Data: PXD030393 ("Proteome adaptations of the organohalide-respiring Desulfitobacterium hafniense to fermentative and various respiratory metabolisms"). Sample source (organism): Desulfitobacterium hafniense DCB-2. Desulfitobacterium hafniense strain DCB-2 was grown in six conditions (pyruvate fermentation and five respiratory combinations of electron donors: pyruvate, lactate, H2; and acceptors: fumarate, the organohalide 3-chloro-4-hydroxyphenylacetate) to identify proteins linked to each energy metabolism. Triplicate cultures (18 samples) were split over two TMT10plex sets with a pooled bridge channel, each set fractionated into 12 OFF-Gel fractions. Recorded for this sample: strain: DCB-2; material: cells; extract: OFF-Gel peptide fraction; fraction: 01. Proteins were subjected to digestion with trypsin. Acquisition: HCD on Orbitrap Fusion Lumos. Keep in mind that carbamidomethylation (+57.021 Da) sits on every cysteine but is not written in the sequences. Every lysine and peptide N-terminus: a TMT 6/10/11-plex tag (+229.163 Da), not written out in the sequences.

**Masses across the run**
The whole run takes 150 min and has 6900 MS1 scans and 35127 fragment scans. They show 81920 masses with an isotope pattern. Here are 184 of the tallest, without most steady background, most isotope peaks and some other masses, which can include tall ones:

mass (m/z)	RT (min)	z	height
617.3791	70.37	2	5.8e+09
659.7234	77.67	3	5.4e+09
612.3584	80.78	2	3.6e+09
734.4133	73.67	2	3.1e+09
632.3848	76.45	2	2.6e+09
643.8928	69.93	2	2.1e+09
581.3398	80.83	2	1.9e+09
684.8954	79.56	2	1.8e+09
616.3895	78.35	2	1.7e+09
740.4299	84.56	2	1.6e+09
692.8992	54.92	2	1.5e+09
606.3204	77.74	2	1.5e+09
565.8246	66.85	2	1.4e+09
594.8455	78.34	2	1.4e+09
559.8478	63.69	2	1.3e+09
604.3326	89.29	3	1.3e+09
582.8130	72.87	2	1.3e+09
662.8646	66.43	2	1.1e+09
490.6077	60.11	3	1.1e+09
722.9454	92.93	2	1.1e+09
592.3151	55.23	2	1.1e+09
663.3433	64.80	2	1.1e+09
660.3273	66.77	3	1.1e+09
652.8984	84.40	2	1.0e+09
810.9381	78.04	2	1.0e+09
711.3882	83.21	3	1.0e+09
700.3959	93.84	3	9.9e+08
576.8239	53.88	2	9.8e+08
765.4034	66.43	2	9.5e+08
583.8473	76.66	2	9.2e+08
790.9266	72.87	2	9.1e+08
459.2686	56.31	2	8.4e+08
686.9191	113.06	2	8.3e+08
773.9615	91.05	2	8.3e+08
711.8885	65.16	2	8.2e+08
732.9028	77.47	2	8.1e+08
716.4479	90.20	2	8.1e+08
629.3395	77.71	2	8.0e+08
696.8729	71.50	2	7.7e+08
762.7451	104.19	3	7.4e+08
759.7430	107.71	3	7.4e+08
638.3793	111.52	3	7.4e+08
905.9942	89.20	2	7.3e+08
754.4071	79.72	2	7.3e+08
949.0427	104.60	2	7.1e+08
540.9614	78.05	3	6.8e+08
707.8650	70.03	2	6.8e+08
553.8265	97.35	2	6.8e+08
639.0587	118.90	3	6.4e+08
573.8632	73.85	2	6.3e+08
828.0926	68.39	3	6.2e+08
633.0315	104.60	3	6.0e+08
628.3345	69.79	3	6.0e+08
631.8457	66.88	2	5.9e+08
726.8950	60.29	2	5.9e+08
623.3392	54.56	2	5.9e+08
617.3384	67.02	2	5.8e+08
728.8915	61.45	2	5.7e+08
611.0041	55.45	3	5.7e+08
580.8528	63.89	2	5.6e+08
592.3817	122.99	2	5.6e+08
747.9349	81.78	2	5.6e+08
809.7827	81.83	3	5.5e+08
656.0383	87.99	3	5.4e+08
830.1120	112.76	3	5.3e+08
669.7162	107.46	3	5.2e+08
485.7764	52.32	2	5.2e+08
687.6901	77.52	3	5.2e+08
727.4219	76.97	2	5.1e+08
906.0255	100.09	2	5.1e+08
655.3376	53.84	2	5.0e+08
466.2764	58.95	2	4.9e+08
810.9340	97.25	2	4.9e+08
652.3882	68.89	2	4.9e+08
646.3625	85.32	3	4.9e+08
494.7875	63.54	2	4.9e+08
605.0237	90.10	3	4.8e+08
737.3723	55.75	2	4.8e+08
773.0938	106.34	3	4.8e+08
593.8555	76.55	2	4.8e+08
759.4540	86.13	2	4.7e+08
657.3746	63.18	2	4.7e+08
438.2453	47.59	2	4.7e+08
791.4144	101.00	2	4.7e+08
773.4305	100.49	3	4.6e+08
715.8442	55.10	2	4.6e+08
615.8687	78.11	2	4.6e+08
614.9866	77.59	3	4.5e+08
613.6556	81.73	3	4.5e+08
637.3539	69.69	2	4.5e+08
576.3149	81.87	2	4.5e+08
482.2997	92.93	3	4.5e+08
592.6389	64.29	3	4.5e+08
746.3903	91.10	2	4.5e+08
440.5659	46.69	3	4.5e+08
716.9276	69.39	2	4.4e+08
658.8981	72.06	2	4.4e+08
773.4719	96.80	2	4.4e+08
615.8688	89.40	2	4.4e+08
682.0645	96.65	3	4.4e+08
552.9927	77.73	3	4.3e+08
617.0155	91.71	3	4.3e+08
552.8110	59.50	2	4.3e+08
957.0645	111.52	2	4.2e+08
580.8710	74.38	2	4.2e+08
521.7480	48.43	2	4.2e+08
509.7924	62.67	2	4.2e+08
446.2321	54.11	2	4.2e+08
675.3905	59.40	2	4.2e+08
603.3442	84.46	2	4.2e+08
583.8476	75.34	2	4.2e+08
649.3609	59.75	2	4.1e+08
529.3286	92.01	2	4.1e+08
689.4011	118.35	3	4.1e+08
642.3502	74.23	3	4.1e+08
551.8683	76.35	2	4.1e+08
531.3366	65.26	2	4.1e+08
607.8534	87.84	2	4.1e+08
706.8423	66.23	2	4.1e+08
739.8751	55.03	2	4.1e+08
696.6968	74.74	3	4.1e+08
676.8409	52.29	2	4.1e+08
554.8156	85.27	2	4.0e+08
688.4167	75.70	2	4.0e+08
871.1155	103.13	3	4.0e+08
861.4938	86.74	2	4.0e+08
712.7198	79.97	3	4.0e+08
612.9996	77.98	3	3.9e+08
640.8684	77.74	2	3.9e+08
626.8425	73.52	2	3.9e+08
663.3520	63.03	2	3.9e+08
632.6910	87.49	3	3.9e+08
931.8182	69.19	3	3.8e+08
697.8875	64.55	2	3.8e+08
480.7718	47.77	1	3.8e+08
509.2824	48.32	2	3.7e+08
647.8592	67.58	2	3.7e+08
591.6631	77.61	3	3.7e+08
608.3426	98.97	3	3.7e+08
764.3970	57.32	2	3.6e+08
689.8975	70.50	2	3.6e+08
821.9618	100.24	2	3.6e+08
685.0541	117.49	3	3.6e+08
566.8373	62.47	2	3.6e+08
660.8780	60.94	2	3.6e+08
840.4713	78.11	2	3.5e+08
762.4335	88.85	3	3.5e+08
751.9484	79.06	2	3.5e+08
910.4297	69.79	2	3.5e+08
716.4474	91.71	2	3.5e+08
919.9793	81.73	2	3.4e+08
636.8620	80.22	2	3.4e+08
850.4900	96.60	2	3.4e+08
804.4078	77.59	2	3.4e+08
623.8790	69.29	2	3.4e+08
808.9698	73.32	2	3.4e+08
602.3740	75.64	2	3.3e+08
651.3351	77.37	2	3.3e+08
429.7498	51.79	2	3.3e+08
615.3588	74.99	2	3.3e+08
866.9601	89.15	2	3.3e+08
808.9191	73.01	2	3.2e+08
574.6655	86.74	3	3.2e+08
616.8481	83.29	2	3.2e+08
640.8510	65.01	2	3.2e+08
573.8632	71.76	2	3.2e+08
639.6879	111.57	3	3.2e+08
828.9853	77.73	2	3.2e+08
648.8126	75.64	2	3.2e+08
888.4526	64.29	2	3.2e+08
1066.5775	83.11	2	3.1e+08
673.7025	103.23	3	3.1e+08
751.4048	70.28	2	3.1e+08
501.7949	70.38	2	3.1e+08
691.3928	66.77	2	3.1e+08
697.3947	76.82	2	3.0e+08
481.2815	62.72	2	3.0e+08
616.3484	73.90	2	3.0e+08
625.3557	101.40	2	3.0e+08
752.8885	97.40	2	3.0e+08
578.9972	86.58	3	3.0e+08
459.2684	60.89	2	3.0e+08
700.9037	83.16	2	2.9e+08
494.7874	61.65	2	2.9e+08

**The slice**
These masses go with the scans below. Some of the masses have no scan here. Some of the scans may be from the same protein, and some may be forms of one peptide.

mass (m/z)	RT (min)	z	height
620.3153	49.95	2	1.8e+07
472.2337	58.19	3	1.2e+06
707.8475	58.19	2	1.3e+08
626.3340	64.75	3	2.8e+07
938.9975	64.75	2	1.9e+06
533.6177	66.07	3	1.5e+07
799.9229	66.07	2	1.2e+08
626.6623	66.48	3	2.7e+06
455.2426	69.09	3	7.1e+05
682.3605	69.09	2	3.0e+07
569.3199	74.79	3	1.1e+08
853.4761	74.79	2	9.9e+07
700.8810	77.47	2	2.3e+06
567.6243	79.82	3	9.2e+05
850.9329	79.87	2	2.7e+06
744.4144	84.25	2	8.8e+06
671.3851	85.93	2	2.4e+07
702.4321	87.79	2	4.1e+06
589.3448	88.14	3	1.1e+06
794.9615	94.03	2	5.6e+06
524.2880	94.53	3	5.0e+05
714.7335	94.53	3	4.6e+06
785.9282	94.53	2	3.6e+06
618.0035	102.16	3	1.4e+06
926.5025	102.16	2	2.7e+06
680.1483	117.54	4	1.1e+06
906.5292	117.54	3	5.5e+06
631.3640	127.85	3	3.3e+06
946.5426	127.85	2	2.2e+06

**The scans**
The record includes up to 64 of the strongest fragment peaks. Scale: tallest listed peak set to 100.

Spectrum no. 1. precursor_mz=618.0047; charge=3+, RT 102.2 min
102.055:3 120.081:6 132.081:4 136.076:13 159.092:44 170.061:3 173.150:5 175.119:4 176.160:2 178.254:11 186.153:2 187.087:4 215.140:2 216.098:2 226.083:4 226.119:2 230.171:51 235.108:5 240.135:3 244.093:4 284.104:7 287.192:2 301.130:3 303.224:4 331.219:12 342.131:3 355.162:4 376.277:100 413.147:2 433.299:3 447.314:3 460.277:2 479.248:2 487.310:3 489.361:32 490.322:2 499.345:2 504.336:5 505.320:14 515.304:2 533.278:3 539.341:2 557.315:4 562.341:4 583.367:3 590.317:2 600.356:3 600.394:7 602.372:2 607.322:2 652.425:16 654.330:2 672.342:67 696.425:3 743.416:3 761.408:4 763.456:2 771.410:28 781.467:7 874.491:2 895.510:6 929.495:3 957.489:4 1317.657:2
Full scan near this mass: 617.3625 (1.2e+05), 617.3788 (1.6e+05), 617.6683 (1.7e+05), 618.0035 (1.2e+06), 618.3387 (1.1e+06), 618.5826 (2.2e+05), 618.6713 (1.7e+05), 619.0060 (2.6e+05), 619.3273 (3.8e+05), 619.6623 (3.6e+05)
Interpretation: TPEDVWNEYLK (confidence 99%)
Interpreted peaks:
376.28 y1 +K
489.36 y2 +L
652.43 y3 +Y
781.47 y4 +E
895.51 y5 +N
331.22 b1 +T
557.32 b3 +PE
672.34 b4 +D
771.41 b5 +V
957.49 b6 +W
763.46 y4-H2O
654.33 b4-H2O
303.22 a1
743.42 a5
929.50 a6
216.10 internal NE-CO
226.08 internal NE-H2O
244.09 internal NE
301.13 internal WN
342.13 internal PED
102.06 imm. E
136.08 imm. Y
159.09 imm. W
230.17 intact tag

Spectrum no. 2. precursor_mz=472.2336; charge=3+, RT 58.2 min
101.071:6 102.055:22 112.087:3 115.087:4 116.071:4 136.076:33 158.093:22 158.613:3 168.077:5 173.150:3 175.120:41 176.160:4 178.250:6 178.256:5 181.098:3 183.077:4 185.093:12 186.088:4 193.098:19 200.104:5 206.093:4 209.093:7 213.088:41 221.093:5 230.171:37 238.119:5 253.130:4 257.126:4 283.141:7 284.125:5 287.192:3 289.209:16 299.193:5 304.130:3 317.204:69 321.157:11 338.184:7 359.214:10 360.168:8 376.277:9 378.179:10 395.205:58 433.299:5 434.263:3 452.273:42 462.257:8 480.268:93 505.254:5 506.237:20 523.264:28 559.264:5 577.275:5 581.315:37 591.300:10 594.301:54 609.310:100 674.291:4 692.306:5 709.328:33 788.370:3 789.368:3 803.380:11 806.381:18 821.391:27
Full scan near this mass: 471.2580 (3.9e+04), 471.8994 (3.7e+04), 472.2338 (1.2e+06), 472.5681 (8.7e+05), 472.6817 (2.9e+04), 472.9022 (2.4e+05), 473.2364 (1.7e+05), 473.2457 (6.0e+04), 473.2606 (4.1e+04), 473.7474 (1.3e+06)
Interpretation: SYEPDAQGYR (confidence 99%)
Interpreted peaks:
175.12 y1 +R
338.18 y2 +Y
395.21 y3 +G
523.26 y4 +Q
594.30 y5 +A
709.33 y6 +D
806.38 y7 +P
317.20 b1 +S
480.27 b2 +Y
609.31 b3 +E
821.39 b5 +PD
158.09 y1-NH3
321.16 y2-NH3
378.18 y3-NH3
505.25 y4-H2O
506.24 y4-NH3
577.28 y5-NH3
692.31 y6-NH3
788.37 y7-H2O
462.26 b2-H2O
591.30 b3-H2O
803.38 b5-H2O
289.21 a1
452.27 a2
581.32 a3
185.09 internal PD-CO
186.09 internal QG
193.10 internal GY-CO
200.10 internal AQ
213.09 internal PD
221.09 internal GY
257.13 internal AQG
284.13 internal PDA
101.07 imm. Q
102.06 imm. E
112.09 imm. R-NH3
136.08 imm. Y
230.17 intact tag

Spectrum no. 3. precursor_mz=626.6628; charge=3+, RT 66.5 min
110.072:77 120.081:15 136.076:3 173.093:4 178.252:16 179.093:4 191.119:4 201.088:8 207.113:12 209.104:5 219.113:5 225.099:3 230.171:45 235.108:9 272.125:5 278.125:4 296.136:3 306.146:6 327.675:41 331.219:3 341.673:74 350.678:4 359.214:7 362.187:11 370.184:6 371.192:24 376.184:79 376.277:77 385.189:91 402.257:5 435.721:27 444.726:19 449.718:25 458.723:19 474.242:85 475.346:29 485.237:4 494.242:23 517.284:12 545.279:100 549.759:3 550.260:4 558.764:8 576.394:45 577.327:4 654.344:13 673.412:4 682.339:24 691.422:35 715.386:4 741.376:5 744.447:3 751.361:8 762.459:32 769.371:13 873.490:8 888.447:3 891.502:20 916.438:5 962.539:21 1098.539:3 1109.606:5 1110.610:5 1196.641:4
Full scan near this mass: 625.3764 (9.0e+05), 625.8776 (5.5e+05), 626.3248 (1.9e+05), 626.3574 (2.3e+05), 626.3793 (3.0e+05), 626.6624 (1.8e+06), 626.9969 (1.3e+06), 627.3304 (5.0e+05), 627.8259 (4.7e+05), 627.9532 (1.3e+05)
Interpretation: EDAHSFAQ(deam)ADTVK (confidence 99%)
Interpreted peaks:
376.28 y1 +K
475.35 y2 +V
576.39 y3 +T
691.42 y4 +D
762.46 y5 +A
891.50 y6 +Q(deam)
962.54 y7 +A
1109.61 y8 +F
1196.64 y9 +S
359.21 b1 +E
474.24 b2 +D
545.28 b3 +A
682.34 b4 +H
341.67 b4 2+
769.37 b5 +S
385.19 b5 2+
916.44 b6 +F
458.72 b6 2+
494.24 b7 2+ +A
558.76 b8 2+ +Q(deam)
673.41 y4-H2O
744.45 y5-H2O
873.49 y6-H2O
751.36 b5-H2O
376.18 b5-H2O 2+
449.72 b6-H2O 2+
485.24 b7-H2O 2+
549.76 b8-H2O 2+
331.22 a1
517.28 a3
654.34 a4
741.38 a5
888.45 a6
173.09 internal AQ(deam)-CO
191.12 internal FA-CO
201.09 internal AQ(deam)
207.11 internal SF-CO
209.10 internal AH
219.11 internal FA
225.10 internal HS
235.11 internal SF
272.13 internal AQ(deam)A
278.13 internal AHS-H2O
296.14 internal AHS
306.15 internal SFA
110.07 imm. H
120.08 imm. F
230.17 intact tag
550.26 b8-H2O 2+ isotope
1110.61 y8 isotope

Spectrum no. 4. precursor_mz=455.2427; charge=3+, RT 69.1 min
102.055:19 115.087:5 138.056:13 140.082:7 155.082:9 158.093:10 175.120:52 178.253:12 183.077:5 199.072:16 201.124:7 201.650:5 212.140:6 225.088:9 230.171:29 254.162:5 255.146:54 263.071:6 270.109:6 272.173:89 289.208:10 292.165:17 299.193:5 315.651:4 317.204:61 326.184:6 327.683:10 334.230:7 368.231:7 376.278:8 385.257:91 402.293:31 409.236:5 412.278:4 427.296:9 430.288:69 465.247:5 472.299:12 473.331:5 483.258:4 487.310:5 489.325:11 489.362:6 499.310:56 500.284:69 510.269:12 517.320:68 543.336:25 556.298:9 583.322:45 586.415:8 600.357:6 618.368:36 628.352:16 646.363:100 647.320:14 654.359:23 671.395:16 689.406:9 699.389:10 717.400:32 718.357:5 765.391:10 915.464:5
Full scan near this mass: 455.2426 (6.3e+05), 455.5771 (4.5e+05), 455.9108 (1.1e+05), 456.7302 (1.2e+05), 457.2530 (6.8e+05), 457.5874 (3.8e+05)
Interpretation: SISEAM(ox)DLPR (confidence 99%)
Interpreted peaks:
175.12 y1 +R
272.17 y2 +P
385.26 y3 +L
500.28 y4 +D
647.32 y5 +M(ox)
718.36 y6 +A
317.20 b1 +S
430.29 b2 +I
517.32 b3 +S
646.36 b4 +E
717.40 b5 +A
158.09 y1-NH3
254.16 y2-H2O
255.15 y2-NH3
368.23 y3-NH3
483.26 y4-NH3
583.32 y5-CH4SO
315.65 y5-NH3 2+
654.36 y6-CH4SO
412.28 b2-H2O
499.31 b3-H2O
628.35 b4-H2O
699.39 b5-H2O
915.46 b7-CH4SO
289.21 a1
402.29 a2
489.33 a3
618.37 a4
689.41 a5
201.12 internal IS
263.07 internal M(ox)D
102.06 imm. E
230.17 intact tag

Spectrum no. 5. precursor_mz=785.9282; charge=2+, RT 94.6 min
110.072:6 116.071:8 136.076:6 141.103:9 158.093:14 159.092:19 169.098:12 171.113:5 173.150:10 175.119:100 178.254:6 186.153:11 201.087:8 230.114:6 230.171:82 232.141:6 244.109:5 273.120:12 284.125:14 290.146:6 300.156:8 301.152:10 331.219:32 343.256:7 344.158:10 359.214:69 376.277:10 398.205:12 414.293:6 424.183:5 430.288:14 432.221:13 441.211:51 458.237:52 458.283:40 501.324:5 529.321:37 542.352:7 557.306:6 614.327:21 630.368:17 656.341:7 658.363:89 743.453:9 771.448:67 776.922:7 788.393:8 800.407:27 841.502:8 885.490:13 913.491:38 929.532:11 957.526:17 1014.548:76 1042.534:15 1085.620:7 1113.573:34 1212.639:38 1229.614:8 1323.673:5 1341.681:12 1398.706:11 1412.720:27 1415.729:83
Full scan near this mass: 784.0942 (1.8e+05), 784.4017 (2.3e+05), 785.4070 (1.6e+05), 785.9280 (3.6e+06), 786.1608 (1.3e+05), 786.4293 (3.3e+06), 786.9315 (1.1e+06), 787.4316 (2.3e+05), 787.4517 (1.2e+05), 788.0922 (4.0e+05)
Interpretation: EVAELWGVPADR (confidence 99%)
Interpreted peaks:
175.12 y1 +R
290.15 y2 +D
458.24 y4 +PA
557.31 y5 +V
614.33 y6 +G
800.41 y7 +W
913.49 y8 +L
1042.53 y9 +E
1113.57 y10 +A
1212.64 y11 +V
359.21 b1 +E
458.28 b2 +V
529.32 b3 +A
658.36 b4 +E
771.45 b5 +L
957.53 b6 +W
1014.55 b7 +G
158.09 y1-NH3
273.12 y2-NH3
344.16 y3-NH3
441.21 y4-NH3
331.22 a1
430.29 a2
501.32 a3
630.37 a4
743.45 a5
929.53 a6
776.92 p-H2O 2+
141.10 internal PA-CO
169.10 internal PA
171.11 internal VA
201.09 internal AE
244.11 internal WG
284.13 internal PAD
300.16 internal VAE
159.09 imm. W
230.17 intact tag

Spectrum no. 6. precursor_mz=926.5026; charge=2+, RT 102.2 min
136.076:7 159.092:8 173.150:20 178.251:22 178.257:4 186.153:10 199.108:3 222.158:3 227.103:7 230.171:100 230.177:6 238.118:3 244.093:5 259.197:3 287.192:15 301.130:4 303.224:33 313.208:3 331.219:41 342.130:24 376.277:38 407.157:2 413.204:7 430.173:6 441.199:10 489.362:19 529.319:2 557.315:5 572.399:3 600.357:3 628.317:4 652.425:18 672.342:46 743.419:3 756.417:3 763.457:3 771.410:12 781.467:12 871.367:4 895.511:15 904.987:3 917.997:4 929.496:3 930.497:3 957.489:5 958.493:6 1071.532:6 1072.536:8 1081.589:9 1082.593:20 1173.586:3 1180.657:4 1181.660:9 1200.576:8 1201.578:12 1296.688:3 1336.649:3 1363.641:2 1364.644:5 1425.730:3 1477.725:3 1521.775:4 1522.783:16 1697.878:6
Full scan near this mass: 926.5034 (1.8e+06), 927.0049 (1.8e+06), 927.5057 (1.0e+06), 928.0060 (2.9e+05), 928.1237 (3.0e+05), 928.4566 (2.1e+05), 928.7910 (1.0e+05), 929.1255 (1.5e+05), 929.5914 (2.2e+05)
Same neutral mass as scan 1, at another charge and at about the same time. Shared peaks include scan 1's b4, b5, b6, y1, y2, y3, y4 and y5.
Interpretation: TPEDVWNEYLK (confidence 99%)
Interpreted peaks:
376.28 y1 +K
489.36 y2 +L
652.43 y3 +Y
781.47 y4 +E
895.51 y5 +N
1081.59 y6 +W
1180.66 y7 +V
1521.78 y10 +PED
331.22 b1 +T
557.32 b3 +PE
672.34 b4 +D
771.41 b5 +V
957.49 b6 +W
1071.53 b7 +N
1200.58 b8 +E
1363.64 b9 +Y
763.46 y4-H2O
303.22 a1
529.32 a3
743.42 a5
929.50 a6
199.11 internal PE-CO
227.10 internal PE
244.09 internal NE
301.13 internal WN
342.13 internal PED
407.16 internal NEY
430.17 internal WNE
441.20 internal PEDV
136.08 imm. Y
159.09 imm. W
230.17 intact tag
930.50 a6 isotope

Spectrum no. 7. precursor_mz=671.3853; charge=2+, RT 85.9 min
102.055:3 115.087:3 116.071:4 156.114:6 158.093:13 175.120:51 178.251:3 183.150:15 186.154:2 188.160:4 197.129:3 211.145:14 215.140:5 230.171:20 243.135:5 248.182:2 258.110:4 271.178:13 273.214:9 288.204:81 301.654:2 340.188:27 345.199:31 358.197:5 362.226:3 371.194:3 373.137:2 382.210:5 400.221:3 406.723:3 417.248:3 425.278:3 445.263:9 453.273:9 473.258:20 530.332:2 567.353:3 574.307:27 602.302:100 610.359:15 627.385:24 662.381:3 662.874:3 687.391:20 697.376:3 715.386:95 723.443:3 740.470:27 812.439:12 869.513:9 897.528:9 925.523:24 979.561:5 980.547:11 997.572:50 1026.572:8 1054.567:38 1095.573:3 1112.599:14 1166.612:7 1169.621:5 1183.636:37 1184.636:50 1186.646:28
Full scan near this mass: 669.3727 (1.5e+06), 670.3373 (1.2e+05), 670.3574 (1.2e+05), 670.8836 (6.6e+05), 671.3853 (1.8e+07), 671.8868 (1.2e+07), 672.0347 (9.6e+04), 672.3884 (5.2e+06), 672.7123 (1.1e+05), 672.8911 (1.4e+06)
Interpretation: DQELPLEIR (confidence 99%)
Interpreted peaks:
175.12 y1 +R
288.20 y2 +I
417.25 y3 +E
530.33 y4 +L
627.39 y5 +P
740.47 y6 +L
869.51 y7 +E
997.57 y8 +Q
345.20 b1 +D
473.26 b2 +Q
602.30 b3 +E
715.39 b4 +L
812.44 b5 +P
925.52 b6 +L
1054.57 b7 +E
158.09 y1-NH3
271.18 y2-NH3
400.22 y3-NH3
610.36 y5-NH3
723.44 y6-NH3
362.23 y6-NH3 2+
979.56 y8-H2O
980.55 y8-NH3
697.38 b4-H2O
445.26 a2
574.31 a3
687.39 a4
897.53 a6
1026.57 a7
662.38 p-H2O 2+
662.87 p-NH3 2+
183.15 internal LP-CO
211.15 internal LP
215.14 internal EL-CO
243.14 internal EL
258.11 internal QE
340.19 internal ELP
371.19 internal QEL
453.27 internal ELPL
102.06 imm. E
230.17 intact tag

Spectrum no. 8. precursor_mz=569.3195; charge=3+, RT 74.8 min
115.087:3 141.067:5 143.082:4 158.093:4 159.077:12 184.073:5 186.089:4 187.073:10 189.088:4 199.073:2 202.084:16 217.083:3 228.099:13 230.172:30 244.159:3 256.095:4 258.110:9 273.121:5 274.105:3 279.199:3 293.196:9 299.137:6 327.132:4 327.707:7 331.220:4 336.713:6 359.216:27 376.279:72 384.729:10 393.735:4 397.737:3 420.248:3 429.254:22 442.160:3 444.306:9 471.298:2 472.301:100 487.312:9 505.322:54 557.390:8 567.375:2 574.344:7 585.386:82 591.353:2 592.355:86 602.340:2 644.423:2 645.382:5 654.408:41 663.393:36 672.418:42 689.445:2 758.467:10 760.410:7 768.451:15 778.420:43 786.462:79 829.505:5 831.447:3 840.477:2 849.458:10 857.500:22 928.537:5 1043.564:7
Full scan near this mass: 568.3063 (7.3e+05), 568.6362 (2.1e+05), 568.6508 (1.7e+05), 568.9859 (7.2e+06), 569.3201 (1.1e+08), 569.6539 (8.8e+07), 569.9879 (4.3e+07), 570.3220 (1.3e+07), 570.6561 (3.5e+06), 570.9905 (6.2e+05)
Interpretation: ELISNAADASEK (confidence 99%)
Interpreted peaks:
376.28 y1 +K
505.32 y2 +E
592.36 y3 +S
663.39 y4 +A
778.42 y5 +D
849.46 y6 +A
359.22 b1 +E
472.30 b2 +L
585.39 b3 +I
672.42 b4 +S
786.46 b5 +N
857.50 b6 +A
928.54 b7 +A
1043.56 b8 +D
487.31 y2-H2O
244.16 y2-H2O 2+
574.34 y3-H2O
645.38 y4-H2O
760.41 y5-H2O
831.45 y6-H2O
567.38 b3-H2O
654.41 b4-H2O
768.45 b5-H2O
840.48 b6-NH3
331.22 a1
444.31 a2
557.39 a3
644.42 a4
758.47 a5
829.51 a6
115.09 internal AA-CO
141.07 internal AS-H2O
143.08 internal AA
158.09 internal NA-CO
159.08 internal AS
184.07 internal SN-H2O
186.09 internal NA
187.07 internal AD
189.09 internal SE-CO
199.07 internal SE-H2O
202.08 internal SN
217.08 internal SE
256.10 internal DAS-H2O
258.11 internal AAD
273.12 internal SNA
274.11 internal DAS
230.17 intact tag

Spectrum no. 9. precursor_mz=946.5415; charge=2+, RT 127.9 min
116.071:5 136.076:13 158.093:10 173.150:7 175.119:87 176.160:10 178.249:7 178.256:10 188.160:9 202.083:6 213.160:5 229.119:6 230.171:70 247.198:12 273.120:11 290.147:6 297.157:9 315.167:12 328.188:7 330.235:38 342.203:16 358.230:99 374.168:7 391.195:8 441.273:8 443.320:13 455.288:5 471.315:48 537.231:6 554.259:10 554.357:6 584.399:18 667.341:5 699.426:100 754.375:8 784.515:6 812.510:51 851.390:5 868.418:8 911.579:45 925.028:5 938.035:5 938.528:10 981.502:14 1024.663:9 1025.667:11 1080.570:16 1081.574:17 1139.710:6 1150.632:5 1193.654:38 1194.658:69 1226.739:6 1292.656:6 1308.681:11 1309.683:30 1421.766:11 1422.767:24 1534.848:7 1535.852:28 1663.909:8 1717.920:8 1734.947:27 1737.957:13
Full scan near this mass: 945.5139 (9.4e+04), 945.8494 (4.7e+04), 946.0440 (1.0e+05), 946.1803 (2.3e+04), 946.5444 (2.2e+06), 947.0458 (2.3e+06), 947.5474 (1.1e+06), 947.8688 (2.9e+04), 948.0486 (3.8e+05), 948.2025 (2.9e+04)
Interpretation: QLLDIVINSLYTDR (confidence 99%)
Interpreted peaks:
175.12 y1 +R
290.15 y2 +D
391.20 y3 +T
554.26 y4 +Y
667.34 y5 +L
754.38 y6 +S
868.42 y7 +N
981.50 y8 +I
1080.57 y9 +V
1193.65 y10 +I
1308.68 y11 +D
1421.77 y12 +L
1534.85 y13 +L
358.23 b1 +Q
471.32 b2 +L
584.40 b3 +L
699.43 b4 +D
812.51 b5 +I
911.58 b6 +V
1024.66 b7 +I
158.09 y1-NH3
273.12 y2-NH3
374.17 y3-NH3
537.23 y4-NH3
851.39 y7-NH3
330.24 a1
443.32 a2
784.52 a5
938.04 p-NH3 2+
202.08 internal NS
213.16 internal IV
229.12 internal LD
297.16 internal INS-H2O
315.17 internal INS
328.19 internal DIV
342.20 internal LLD
441.27 internal LDIV
455.29 internal LLDI
136.08 imm. Y
230.17 intact tag
1025.67 b7 isotope
1081.57 y9 isotope

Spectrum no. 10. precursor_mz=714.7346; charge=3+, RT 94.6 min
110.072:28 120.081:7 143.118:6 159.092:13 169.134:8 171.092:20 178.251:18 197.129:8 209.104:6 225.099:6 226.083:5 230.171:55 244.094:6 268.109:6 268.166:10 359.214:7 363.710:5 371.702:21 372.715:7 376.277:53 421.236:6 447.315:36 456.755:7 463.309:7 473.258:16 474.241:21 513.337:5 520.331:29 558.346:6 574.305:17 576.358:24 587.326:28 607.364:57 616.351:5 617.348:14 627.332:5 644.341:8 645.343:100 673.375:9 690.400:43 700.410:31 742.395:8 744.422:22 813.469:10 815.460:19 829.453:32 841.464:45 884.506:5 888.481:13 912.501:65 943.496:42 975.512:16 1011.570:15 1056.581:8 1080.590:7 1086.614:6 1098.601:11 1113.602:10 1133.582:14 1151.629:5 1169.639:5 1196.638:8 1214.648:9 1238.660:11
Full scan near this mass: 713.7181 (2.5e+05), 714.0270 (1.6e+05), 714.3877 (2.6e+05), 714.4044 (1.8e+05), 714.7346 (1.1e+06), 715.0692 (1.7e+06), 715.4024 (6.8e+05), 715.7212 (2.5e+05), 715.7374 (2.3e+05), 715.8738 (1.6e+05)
Interpretation: EDLIENIGTIAHSGSK (confidence 99%)
Interpreted peaks:
376.28 y1 +K
463.31 y2 +S
520.33 y3 +G
607.36 y4 +S
744.42 y5 +H
372.72 y5 2+
815.46 y6 +A
1086.61 y9 +GTI
359.21 b1 +E
474.24 b2 +D
587.33 b3 +L
700.41 b4 +I
829.45 b5 +E
943.50 b6 +N
1056.58 b7 +I
1113.60 b8 +G
1214.65 b9 +T
363.71 y5-H2O 2+
1196.64 b9-H2O
110.07 imm. H
230.17 intact tag

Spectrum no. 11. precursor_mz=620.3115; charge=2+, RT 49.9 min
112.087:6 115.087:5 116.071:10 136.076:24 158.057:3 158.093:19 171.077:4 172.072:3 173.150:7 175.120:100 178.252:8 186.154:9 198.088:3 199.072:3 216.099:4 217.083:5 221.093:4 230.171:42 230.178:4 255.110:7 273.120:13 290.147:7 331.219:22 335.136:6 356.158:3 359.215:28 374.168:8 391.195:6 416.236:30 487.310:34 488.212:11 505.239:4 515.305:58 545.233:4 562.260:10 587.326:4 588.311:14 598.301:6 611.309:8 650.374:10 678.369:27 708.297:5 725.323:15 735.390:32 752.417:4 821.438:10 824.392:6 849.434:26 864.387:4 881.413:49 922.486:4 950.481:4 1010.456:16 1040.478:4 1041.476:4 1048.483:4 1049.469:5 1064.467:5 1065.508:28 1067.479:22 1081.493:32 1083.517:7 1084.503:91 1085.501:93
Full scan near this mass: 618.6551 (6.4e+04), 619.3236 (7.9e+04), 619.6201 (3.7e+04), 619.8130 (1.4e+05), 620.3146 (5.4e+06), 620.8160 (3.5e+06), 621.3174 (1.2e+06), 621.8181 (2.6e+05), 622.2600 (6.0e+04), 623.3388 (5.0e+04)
Interpretation: EGVYGNTDR (confidence 99%)
Interpreted peaks:
175.12 y1 +R
290.15 y2 +D
391.20 y3 +T
505.24 y4 +N
562.26 y5 +G
725.32 y6 +Y
824.39 y7 +V
881.41 y8 +G
359.22 b1 +E
416.24 b2 +G
515.31 b3 +V
678.37 b4 +Y
735.39 b5 +G
849.43 b6 +N
950.48 b7 +T
1065.51 b8 +D
158.09 y1-NH3
273.12 y2-NH3
374.17 y3-NH3
488.21 y4-NH3
545.23 y5-NH3
708.30 y6-NH3
864.39 y8-NH3
1048.48 b8-NH3
331.22 a1
487.31 a3
650.37 a4
821.44 a6
922.49 a7
611.31 p-H2O 2+
172.07 internal GN
198.09 internal NT-H2O
199.07 internal TD-H2O
216.10 internal NT
217.08 internal TD
221.09 internal YG
335.14 internal YGN
112.09 imm. R-NH3
136.08 imm. Y
230.17 intact tag

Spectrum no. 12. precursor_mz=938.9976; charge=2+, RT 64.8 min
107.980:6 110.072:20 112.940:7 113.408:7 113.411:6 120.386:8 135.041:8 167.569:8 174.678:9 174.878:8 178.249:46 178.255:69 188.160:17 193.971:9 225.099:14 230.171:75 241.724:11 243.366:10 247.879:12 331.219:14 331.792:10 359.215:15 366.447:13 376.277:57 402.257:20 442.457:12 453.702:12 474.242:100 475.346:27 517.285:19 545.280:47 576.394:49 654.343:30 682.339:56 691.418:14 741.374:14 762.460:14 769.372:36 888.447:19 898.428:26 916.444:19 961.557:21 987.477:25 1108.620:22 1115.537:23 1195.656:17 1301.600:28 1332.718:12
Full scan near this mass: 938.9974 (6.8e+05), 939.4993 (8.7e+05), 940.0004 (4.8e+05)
Relative to scan 3, this peptide measures about 0.99 Da lighter. Shared peaks include that scan's b4, b5, b6, y1, y2, y3, y4 and y5. Moved by the same mass: that scan's y7 to 961.56, y8 to 1108.62, y9 to 1195.66.
Interpretation: EDAHSFAQADTVK (confidence 99%)
Interpreted peaks:
376.28 y1 +K
475.35 y2 +V
576.39 y3 +T
691.42 y4 +D
762.46 y5 +A
961.56 y7 +AQ
1108.62 y8 +F
1195.66 y9 +S
1332.72 y10 +H
359.22 b1 +E
474.24 b2 +D
545.28 b3 +A
682.34 b4 +H
769.37 b5 +S
916.44 b6 +F
987.48 b7 +A
1115.54 b8 +Q
1301.60 b10 +AD
898.43 b6-H2O
331.22 a1
517.29 a3
654.34 a4
741.37 a5
888.45 a6
225.10 internal HS
110.07 imm. H
230.17 intact tag

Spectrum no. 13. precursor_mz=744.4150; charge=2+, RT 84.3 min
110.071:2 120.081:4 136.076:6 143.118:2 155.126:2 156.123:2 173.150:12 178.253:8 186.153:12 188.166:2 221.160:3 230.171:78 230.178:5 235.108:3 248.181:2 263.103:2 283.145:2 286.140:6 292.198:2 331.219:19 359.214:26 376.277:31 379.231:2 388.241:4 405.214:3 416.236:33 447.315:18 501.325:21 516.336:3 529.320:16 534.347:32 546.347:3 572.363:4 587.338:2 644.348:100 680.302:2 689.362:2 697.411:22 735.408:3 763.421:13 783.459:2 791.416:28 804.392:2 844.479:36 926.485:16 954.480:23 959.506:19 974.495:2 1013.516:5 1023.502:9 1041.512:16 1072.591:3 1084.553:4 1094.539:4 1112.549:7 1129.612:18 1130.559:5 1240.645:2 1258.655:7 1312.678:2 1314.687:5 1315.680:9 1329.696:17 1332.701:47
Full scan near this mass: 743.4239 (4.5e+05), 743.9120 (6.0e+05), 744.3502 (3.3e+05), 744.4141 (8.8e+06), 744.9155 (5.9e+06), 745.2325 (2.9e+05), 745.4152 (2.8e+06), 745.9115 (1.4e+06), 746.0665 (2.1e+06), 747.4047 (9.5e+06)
Interpretation: EGIDFYSAK (confidence 99%)
Interpreted peaks:
376.28 y1 +K
447.32 y2 +A
534.35 y3 +S
697.41 y4 +Y
844.48 y5 +F
959.51 y6 +D
1072.59 y7 +I
1129.61 y8 +G
359.21 b1 +E
416.24 b2 +G
529.32 b3 +I
644.35 b4 +D
791.42 b5 +F
954.48 b6 +Y
1041.51 b7 +S
1112.55 b8 +A
516.34 y3-H2O
1023.50 b7-H2O
1094.54 b8-H2O
331.22 a1
388.24 a2
501.33 a3
763.42 a5
926.49 a6
1013.52 a7
1084.55 a8
735.41 p-H2O 2+
235.11 internal DF-CO
263.10 internal DF
286.14 internal GID
120.08 imm. F
136.08 imm. Y
230.17 intact tag

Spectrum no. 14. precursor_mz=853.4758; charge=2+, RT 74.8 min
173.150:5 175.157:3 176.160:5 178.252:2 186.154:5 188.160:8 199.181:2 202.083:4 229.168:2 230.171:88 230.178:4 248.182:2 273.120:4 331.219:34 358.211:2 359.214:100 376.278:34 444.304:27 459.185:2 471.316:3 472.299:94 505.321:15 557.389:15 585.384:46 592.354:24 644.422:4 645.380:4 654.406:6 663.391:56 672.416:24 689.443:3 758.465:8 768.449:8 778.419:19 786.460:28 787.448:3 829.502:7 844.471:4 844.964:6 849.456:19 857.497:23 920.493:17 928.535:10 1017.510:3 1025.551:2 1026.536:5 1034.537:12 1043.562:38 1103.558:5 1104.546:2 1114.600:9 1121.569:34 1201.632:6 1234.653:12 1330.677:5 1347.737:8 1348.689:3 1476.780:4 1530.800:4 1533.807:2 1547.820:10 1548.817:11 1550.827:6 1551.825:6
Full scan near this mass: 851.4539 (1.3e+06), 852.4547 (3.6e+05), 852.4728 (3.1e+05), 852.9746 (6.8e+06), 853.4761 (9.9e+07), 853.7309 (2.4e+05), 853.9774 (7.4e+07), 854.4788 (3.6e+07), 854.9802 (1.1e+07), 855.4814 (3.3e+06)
Same neutral mass as scan 8, in a different charge state and at about the same time. Shared peaks include that scan's b7, b8, y1, y2, y3, y4, y5 and y6.
Interpretation: ELISNAADASEK (confidence 99%)
Interpreted peaks:
376.28 y1 +K
505.32 y2 +E
592.35 y3 +S
663.39 y4 +A
778.42 y5 +D
849.46 y6 +A
920.49 y7 +A
1034.54 y8 +N
1121.57 y9 +S
1234.65 y10 +I
1347.74 y11 +L
359.21 b1 +E
472.30 b2 +L
585.38 b3 +I
672.42 b4 +S
786.46 b5 +N
857.50 b6 +A
928.54 b7 +A
1043.56 b8 +D
1114.60 b9 +A
1201.63 b10 +S
1330.68 b11 +E
645.38 y4-H2O
1017.51 y8-NH3
1103.56 y9-H2O
1104.55 y9-NH3
654.41 b4-H2O
768.45 b5-H2O
1025.55 b8-H2O
1026.54 b8-NH3
331.22 a1
444.30 a2
557.39 a3
644.42 a4
758.47 a5
829.50 a6
844.47 p-H2O 2+
844.96 p-NH3 2+
202.08 internal SN
273.12 internal SNA
230.17 intact tag

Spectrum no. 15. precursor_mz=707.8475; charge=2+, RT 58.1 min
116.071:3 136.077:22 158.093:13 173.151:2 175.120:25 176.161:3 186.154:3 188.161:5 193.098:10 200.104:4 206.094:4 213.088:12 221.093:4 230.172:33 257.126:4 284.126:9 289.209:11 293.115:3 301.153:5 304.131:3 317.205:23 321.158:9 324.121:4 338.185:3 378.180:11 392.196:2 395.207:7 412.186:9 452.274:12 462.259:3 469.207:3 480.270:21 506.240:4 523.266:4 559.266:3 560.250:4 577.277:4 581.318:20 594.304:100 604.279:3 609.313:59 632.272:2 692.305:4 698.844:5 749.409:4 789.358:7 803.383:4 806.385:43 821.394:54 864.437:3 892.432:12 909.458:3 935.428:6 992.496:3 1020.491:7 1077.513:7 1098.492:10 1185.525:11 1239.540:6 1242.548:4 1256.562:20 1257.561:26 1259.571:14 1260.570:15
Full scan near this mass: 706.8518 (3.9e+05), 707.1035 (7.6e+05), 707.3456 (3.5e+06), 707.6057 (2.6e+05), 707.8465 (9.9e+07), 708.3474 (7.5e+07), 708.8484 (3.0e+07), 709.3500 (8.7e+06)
Same neutral mass as scan 2, at another charge and at about the same time. The peaks in common include that scan's b3, b5, y1, y2, y3, y4, y5 and y7.
Interpretation: SYEPDAQGYR (confidence 99%)
Interpreted peaks:
175.12 y1 +R
338.19 y2 +Y
395.21 y3 +G
523.27 y4 +Q
594.30 y5 +A
806.39 y7 +PD
935.43 y8 +E
1098.49 y9 +Y
317.21 b1 +S
480.27 b2 +Y
609.31 b3 +E
821.39 b5 +PD
892.43 b6 +A
1020.49 b7 +Q
1077.51 b8 +G
158.09 y1-NH3
321.16 y2-NH3
378.18 y3-NH3
506.24 y4-NH3
577.28 y5-NH3
692.31 y6-NH3
789.36 y7-NH3
462.26 b2-H2O
803.38 b5-H2O
289.21 a1
452.27 a2
581.32 a3
864.44 a6
992.50 a7
698.84 p-H2O 2+
193.10 internal GY-CO
200.10 internal AQ
213.09 internal PD
221.09 internal GY
257.13 internal AQG
284.13 internal PDA
293.12 internal YE
412.19 internal PDAQ
469.21 internal PDAQG
632.27 internal PDAQGY
136.08 imm. Y
230.17 intact tag

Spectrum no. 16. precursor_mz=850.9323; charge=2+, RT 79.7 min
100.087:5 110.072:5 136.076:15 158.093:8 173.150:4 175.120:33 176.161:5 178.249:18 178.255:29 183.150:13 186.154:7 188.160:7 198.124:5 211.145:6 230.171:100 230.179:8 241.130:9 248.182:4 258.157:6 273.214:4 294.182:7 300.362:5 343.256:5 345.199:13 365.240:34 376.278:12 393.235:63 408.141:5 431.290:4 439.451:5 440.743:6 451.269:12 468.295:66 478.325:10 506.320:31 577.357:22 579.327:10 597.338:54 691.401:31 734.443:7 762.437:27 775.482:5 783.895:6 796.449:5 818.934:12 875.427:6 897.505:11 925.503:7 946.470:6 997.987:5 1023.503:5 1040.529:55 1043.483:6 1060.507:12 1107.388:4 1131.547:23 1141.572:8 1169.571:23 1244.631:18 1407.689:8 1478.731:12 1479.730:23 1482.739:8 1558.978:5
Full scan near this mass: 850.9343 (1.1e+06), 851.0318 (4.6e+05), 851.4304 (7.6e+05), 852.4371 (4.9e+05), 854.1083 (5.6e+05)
Interpretation: YIANAYDEPLM(ox)R (confidence 99%)
Interpreted peaks:
175.12 y1 +R
393.24 b1 +Y
506.32 b2 +I
577.36 b3 +A
691.40 b4 +N
762.44 b5 +A
925.50 b6 +Y
1040.53 b7 +D
1169.57 b8 +E
158.09 y1-NH3
258.16 y2-CH4SO
468.30 y4-CH4SO
597.34 y5-CH4SO
875.43 y7-CH4SO
946.47 y8-CH4SO
1060.51 y9-CH4SO
1131.55 y10-CH4SO
1244.63 y11-CH4SO
1023.50 b7-NH3
365.24 a1
478.33 a2
734.44 a5
897.51 a6
1141.57 a8
818.93 p-CH4SO 2+
408.14 internal YDE
136.08 imm. Y
230.17 intact tag

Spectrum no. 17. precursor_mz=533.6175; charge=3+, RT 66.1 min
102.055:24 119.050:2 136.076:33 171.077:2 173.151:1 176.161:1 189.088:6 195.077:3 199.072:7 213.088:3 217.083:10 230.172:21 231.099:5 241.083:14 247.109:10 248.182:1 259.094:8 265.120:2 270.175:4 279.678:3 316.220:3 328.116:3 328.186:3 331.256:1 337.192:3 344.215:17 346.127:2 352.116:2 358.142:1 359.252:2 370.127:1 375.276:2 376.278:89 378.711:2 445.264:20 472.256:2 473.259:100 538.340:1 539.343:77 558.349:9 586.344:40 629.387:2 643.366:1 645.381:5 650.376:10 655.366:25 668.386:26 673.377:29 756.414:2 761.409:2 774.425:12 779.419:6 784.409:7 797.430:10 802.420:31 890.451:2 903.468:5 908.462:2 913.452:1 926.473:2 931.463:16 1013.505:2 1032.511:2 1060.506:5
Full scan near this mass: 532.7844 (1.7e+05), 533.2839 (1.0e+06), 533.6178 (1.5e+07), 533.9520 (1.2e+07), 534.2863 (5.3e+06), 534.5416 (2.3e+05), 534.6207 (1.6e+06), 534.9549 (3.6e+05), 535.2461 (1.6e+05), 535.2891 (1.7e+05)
Interpretation: NEISEEEYK (confidence 99%)
Interpreted peaks:
376.28 y1 +K
539.34 y2 +Y
270.18 y2 2+
668.39 y3 +E
797.43 y4 +E
926.47 y5 +E
1013.51 y6 +S
344.22 b1 +N
473.26 b2 +E
586.34 b3 +I
673.38 b4 +S
802.42 b5 +E
931.46 b6 +E
1060.51 b7 +E
359.25 y1-NH3
650.38 y3-H2O
779.42 y4-H2O
908.46 y5-H2O
655.37 b4-H2O
784.41 b5-H2O
913.45 b6-H2O
316.22 a1
445.26 a2
558.35 a3
645.38 a4
774.43 a5
903.47 a6
1032.51 a7
189.09 internal SE-CO
199.07 internal SE-H2O
217.08 internal SE
231.10 internal EE-CO
241.08 internal EE-H2O
259.09 internal EE
328.12 internal SEE-H2O
346.13 internal SEE
102.06 imm. E
136.08 imm. Y
230.17 intact tag

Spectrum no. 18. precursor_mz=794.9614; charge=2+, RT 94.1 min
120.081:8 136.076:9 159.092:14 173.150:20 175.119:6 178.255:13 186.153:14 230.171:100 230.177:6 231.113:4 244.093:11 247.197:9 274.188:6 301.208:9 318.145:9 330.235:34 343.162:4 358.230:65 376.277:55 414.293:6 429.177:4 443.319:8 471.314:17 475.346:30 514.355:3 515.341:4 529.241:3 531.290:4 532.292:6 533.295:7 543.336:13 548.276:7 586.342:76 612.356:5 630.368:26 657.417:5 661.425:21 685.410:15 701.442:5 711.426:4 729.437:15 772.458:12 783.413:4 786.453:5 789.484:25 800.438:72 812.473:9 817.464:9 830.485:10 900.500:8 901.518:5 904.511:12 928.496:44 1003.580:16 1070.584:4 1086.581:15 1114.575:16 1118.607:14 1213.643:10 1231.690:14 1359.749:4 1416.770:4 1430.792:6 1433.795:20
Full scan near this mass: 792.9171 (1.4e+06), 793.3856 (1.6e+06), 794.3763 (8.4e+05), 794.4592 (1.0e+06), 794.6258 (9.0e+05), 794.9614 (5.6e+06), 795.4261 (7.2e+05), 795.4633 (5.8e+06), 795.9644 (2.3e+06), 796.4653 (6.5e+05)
Interpretation: QIDVDQWVK (confidence 99%)
Interpreted peaks:
376.28 y1 +K
475.35 y2 +V
661.43 y3 +W
789.48 y4 +Q
904.51 y5 +D
1003.58 y6 +V
1118.61 y7 +D
1231.69 y8 +I
358.23 b1 +Q
471.31 b2 +I
586.34 b3 +D
685.41 b4 +V
800.44 b5 +D
928.50 b6 +Q
1114.58 b7 +W
1213.64 b8 +V
772.46 y4-NH3
783.41 b5-NH3
330.24 a1
443.32 a2
657.42 a4
900.50 a6
1086.58 a7
786.45 p-NH3 2+
244.09 internal DQ
343.16 internal VDQ
529.24 internal VDQW
159.09 imm. W
230.17 intact tag

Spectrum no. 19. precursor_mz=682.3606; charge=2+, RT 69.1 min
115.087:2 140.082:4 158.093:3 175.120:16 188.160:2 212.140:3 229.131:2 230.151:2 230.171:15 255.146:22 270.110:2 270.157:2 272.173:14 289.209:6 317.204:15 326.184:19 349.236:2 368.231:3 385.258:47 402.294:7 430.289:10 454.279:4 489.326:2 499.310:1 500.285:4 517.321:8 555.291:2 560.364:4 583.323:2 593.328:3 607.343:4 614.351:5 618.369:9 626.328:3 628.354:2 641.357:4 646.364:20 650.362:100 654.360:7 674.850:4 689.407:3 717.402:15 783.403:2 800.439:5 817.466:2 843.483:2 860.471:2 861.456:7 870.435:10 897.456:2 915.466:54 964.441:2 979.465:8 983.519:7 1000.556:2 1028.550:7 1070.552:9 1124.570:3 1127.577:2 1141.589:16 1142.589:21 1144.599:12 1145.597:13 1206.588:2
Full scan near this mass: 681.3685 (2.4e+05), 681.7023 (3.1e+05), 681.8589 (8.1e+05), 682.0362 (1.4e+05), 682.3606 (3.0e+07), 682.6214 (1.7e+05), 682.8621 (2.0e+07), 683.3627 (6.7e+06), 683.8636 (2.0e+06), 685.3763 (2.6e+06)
The same neutral mass as scan 4, at another charge and at about the same time. The peaks in common include scan 4's b2, b3, b4, b5, y1, y2, y3 and y4.
Interpretation: SISEAM(ox)DLPR (confidence 99%)
Interpreted peaks:
175.12 y1 +R
272.17 y2 +P
385.26 y3 +L
500.29 y4 +D
317.20 b1 +S
430.29 b2 +I
517.32 b3 +S
646.36 b4 +E
717.40 b5 +A
979.47 b7 +M(ox)D
158.09 y1-NH3
255.15 y2-NH3
368.23 y3-NH3
583.32 y5-CH4SO
654.36 y6-CH4SO
783.40 y7-CH4SO
870.44 y8-CH4SO
983.52 y9-CH4SO
499.31 b3-H2O
628.35 b4-H2O
800.44 b6-CH4SO
915.47 b7-CH4SO
1028.55 b8-CH4SO
289.21 a1
402.29 a2
489.33 a3
618.37 a4
689.41 a5
650.36 p-CH4SO 2+
230.17 intact tag

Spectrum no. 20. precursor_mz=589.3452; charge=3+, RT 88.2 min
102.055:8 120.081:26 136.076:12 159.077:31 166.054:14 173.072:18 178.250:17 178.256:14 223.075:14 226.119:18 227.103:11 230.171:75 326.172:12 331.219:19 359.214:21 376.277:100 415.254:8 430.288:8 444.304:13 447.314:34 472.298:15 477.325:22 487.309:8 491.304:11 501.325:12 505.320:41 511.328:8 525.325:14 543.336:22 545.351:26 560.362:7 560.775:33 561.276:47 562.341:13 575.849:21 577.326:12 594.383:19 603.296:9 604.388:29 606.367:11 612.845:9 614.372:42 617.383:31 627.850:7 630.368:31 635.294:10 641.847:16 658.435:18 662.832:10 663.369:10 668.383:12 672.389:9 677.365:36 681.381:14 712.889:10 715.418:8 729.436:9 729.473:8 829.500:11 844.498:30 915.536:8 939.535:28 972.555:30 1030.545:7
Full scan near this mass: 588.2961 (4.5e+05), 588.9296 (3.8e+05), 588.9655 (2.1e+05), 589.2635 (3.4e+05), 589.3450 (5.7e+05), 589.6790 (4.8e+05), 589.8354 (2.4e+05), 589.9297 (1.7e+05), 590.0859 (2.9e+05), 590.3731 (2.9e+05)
Interpretation: TLTIADAGIGM(ox)TK (confidence 99%)
Interpreted peaks:
376.28 y1 +K
477.33 y2 +T
681.38 y4 +GM(ox)
331.22 b1 +T
444.30 b2 +L
545.35 b3 +T
658.44 b4 +I
729.47 b5 +A
844.50 b6 +D
915.54 b7 +A
972.56 b8 +G
560.36 y3-CH4SO
617.38 y4-CH4SO
663.37 y4-H2O
230.17 intact tag

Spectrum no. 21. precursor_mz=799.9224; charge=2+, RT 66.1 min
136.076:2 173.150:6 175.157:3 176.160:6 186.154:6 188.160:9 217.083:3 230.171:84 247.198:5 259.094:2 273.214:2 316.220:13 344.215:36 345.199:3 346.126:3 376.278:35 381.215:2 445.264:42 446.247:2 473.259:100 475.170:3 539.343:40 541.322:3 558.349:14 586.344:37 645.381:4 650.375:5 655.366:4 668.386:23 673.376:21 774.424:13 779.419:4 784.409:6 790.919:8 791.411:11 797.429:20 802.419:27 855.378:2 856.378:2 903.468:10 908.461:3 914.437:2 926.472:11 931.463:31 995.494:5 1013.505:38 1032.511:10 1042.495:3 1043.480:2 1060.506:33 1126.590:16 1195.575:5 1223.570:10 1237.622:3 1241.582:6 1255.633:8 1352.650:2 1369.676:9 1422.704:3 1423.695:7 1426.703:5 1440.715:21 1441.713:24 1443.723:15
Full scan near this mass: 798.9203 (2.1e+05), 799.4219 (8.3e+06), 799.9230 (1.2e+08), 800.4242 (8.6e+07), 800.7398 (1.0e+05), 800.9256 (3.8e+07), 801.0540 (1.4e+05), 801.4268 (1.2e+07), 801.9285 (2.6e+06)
Same neutral mass as scan 17, at another charge and at about the same time. Recurring here: that scan's b6, b7, y1, y2, y3, y4, y5 and y6.
Interpretation: NEISEEEYK (confidence 99%)
Interpreted peaks:
376.28 y1 +K
539.34 y2 +Y
668.39 y3 +E
797.43 y4 +E
926.47 y5 +E
1013.51 y6 +S
1126.59 y7 +I
1255.63 y8 +E
344.22 b1 +N
473.26 b2 +E
586.34 b3 +I
673.38 b4 +S
802.42 b5 +E
931.46 b6 +E
1060.51 b7 +E
1223.57 b8 +Y
650.38 y3-H2O
779.42 y4-H2O
908.46 y5-H2O
995.49 y6-H2O
1237.62 y8-H2O
655.37 b4-H2O
784.41 b5-H2O
914.44 b6-NH3
1042.50 b7-H2O
1043.48 b7-NH3
316.22 a1
445.26 a2
558.35 a3
645.38 a4
774.42 a5
903.47 a6
1032.51 a7
1195.58 a8
790.92 p-H2O 2+
791.41 p-NH3 2+
217.08 internal SE
259.09 internal EE
346.13 internal SEE
475.17 internal SEEE
136.08 imm. Y
230.17 intact tag

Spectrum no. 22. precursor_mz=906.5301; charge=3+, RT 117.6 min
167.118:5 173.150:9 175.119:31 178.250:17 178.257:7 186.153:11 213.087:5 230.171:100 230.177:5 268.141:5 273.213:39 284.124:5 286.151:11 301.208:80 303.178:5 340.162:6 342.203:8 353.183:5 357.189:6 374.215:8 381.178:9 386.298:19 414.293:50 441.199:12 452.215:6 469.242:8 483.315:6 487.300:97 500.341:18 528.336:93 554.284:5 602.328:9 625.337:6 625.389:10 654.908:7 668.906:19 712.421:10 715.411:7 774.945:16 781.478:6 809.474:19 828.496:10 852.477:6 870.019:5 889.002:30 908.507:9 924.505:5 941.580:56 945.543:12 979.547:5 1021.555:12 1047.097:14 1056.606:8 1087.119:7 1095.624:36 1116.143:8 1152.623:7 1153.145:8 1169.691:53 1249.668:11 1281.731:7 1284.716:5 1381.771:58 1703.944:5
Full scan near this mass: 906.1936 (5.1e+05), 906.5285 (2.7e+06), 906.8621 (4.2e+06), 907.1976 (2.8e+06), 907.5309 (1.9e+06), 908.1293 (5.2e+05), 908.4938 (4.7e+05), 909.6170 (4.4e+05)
Interpretation: AINPPGEAKPDLDILLDLAQR (confidence 99%)
Interpreted peaks:
175.12 y1 +R
303.18 y2 +Q
374.22 y3 +A
487.30 y4 +L
602.33 y5 +D
715.41 y6 +L
828.50 y7 +L
941.58 y8 +I
1056.61 y9 +D
1169.69 y10 +L
1284.72 y11 +D
1381.77 y12 +P
870.02 y13 2+ +K
1047.10 y17 2+
1095.62 y18 2+ +P
301.21 b1 +A
414.29 b2 +I
528.34 b3 +N
625.39 b4 +P
908.51 b7 +PGE
979.55 b8 +A
668.91 b9 2+ +K
774.95 b11 2+ +PD
889.00 b13 2+ +LD
945.54 b14 2+ +I
1116.14 b17 2+ +LLD
286.15 y2-NH3
357.19 y3-NH3
1087.12 y18-NH3 2+
273.21 a1
386.30 a2
500.34 a3
213.09 internal PD
284.12 internal PGE
342.20 internal LDI
381.18 internal PPGE
441.20 internal PDLD
452.22 internal PPGEA
554.28 internal PDLDI
712.42 internal PGEAK
809.47 internal PPGEAK
230.17 intact tag

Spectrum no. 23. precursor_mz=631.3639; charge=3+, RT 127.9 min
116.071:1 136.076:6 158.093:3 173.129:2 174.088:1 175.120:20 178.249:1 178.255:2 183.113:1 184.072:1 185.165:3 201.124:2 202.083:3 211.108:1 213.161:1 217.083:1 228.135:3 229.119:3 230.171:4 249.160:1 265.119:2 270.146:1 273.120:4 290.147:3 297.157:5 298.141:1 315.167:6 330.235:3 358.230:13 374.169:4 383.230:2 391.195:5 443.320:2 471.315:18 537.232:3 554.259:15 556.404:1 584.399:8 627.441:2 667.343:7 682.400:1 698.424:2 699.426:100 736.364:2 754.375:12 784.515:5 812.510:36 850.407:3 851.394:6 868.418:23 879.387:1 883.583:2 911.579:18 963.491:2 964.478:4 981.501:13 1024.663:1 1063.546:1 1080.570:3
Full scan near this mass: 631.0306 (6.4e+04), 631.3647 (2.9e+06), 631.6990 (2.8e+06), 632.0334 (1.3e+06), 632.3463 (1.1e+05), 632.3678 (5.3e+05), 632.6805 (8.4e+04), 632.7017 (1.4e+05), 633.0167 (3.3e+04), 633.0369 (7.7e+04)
The same neutral mass as scan 9, at another charge and at about the same time. Recurring here: scan 9's y2, y3, y4, y5, y6, y7, y8 and y9.
Interpretation: QLLDIVINSLYTDR (confidence 99%)
Interpreted peaks:
175.12 y1 +R
290.15 y2 +D
391.20 y3 +T
554.26 y4 +Y
667.34 y5 +L
754.38 y6 +S
868.42 y7 +N
981.50 y8 +I
1080.57 y9 +V
358.23 b1 +Q
471.32 b2 +L
584.40 b3 +L
699.43 b4 +D
812.51 b5 +I
911.58 b6 +V
1024.66 b7 +I
158.09 y1-NH3
273.12 y2-NH3
374.17 y3-NH3
537.23 y4-NH3
736.36 y6-H2O
850.41 y7-H2O
851.39 y7-NH3
963.49 y8-H2O
964.48 y8-NH3
1063.55 y9-NH3
682.40 b4-NH3
330.24 a1
443.32 a2
556.40 a3
784.52 a5
883.58 a6
173.13 internal SL-CO
174.09 internal NS-CO
183.11 internal SL-H2O
184.07 internal NS-H2O
185.17 internal IV-CO
201.12 internal SL
202.08 internal NS
213.16 internal IV
217.08 internal TD
228.14 internal IN
229.12 internal LD
265.12 internal YT
297.16 internal INS-H2O
315.17 internal INS
136.08 imm. Y
230.17 intact tag

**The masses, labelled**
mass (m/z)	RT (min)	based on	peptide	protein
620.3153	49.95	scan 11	EGVYGNTDR	napA
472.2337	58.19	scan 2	SYEPDAQGYR	htpG
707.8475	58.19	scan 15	SYEPDAQGYR	htpG
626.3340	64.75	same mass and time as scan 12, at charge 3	EDAHSFAQADTVK	htpG
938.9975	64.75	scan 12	EDAHSFAQADTVK	htpG
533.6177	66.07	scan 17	NEISEEEYK	htpG
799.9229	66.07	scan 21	NEISEEEYK	htpG
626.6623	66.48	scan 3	EDAHSFAQ(deam)ADTVK	htpG
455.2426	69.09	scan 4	SISEAM(ox)DLPR	a variant or close relative of htpG
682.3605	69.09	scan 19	SISEAM(ox)DLPR	a variant or close relative of htpG
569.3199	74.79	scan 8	ELISNAADASEK	htpG
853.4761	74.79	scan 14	ELISNAADASEK	htpG
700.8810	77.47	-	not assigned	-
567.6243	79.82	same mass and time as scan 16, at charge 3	YIANAYDEPLM(ox)R	htpG
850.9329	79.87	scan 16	YIANAYDEPLM(ox)R	htpG
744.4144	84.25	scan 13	EGIDFYSAK	napA
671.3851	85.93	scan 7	DQELPLEIR	htpG
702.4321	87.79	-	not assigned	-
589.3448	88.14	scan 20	TLTIADAGIGM(ox)TK	htpG
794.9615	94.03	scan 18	QIDVDQWVK	napA
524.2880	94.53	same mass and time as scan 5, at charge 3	EVAELWGVPADR	napA
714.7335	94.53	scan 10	EDLIENIGTIAHSGSK	htpG
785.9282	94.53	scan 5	EVAELWGVPADR	napA
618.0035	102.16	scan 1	TPEDVWNEYLK	napA
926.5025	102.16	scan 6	TPEDVWNEYLK	napA
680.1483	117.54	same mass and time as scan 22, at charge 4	AINPPGEAKPDLDILLDLAQR	napA
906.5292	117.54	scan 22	AINPPGEAKPDLDILLDLAQR	napA
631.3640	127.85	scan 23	QLLDIVINSLYTDR	htpG
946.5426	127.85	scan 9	QLLDIVINSLYTDR	htpG

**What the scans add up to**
- Scans 1, 5, 6, 11, 13, 18 and 22: 6 peptides of Nitrate reductase (napA, B8G227). These scans cover residues 44-52, 418-429, 507-515, 523-543, 554-564 and 612-620 of its 758 residues.
- Scans 2, 3, 4, 7, 8, 9, 10, 12, 14, 15, 16, 17, 19, 20, 21 and 23: 10 peptides of Chaperone protein HtpG (htpG, Q24VT7) or of its close relatives.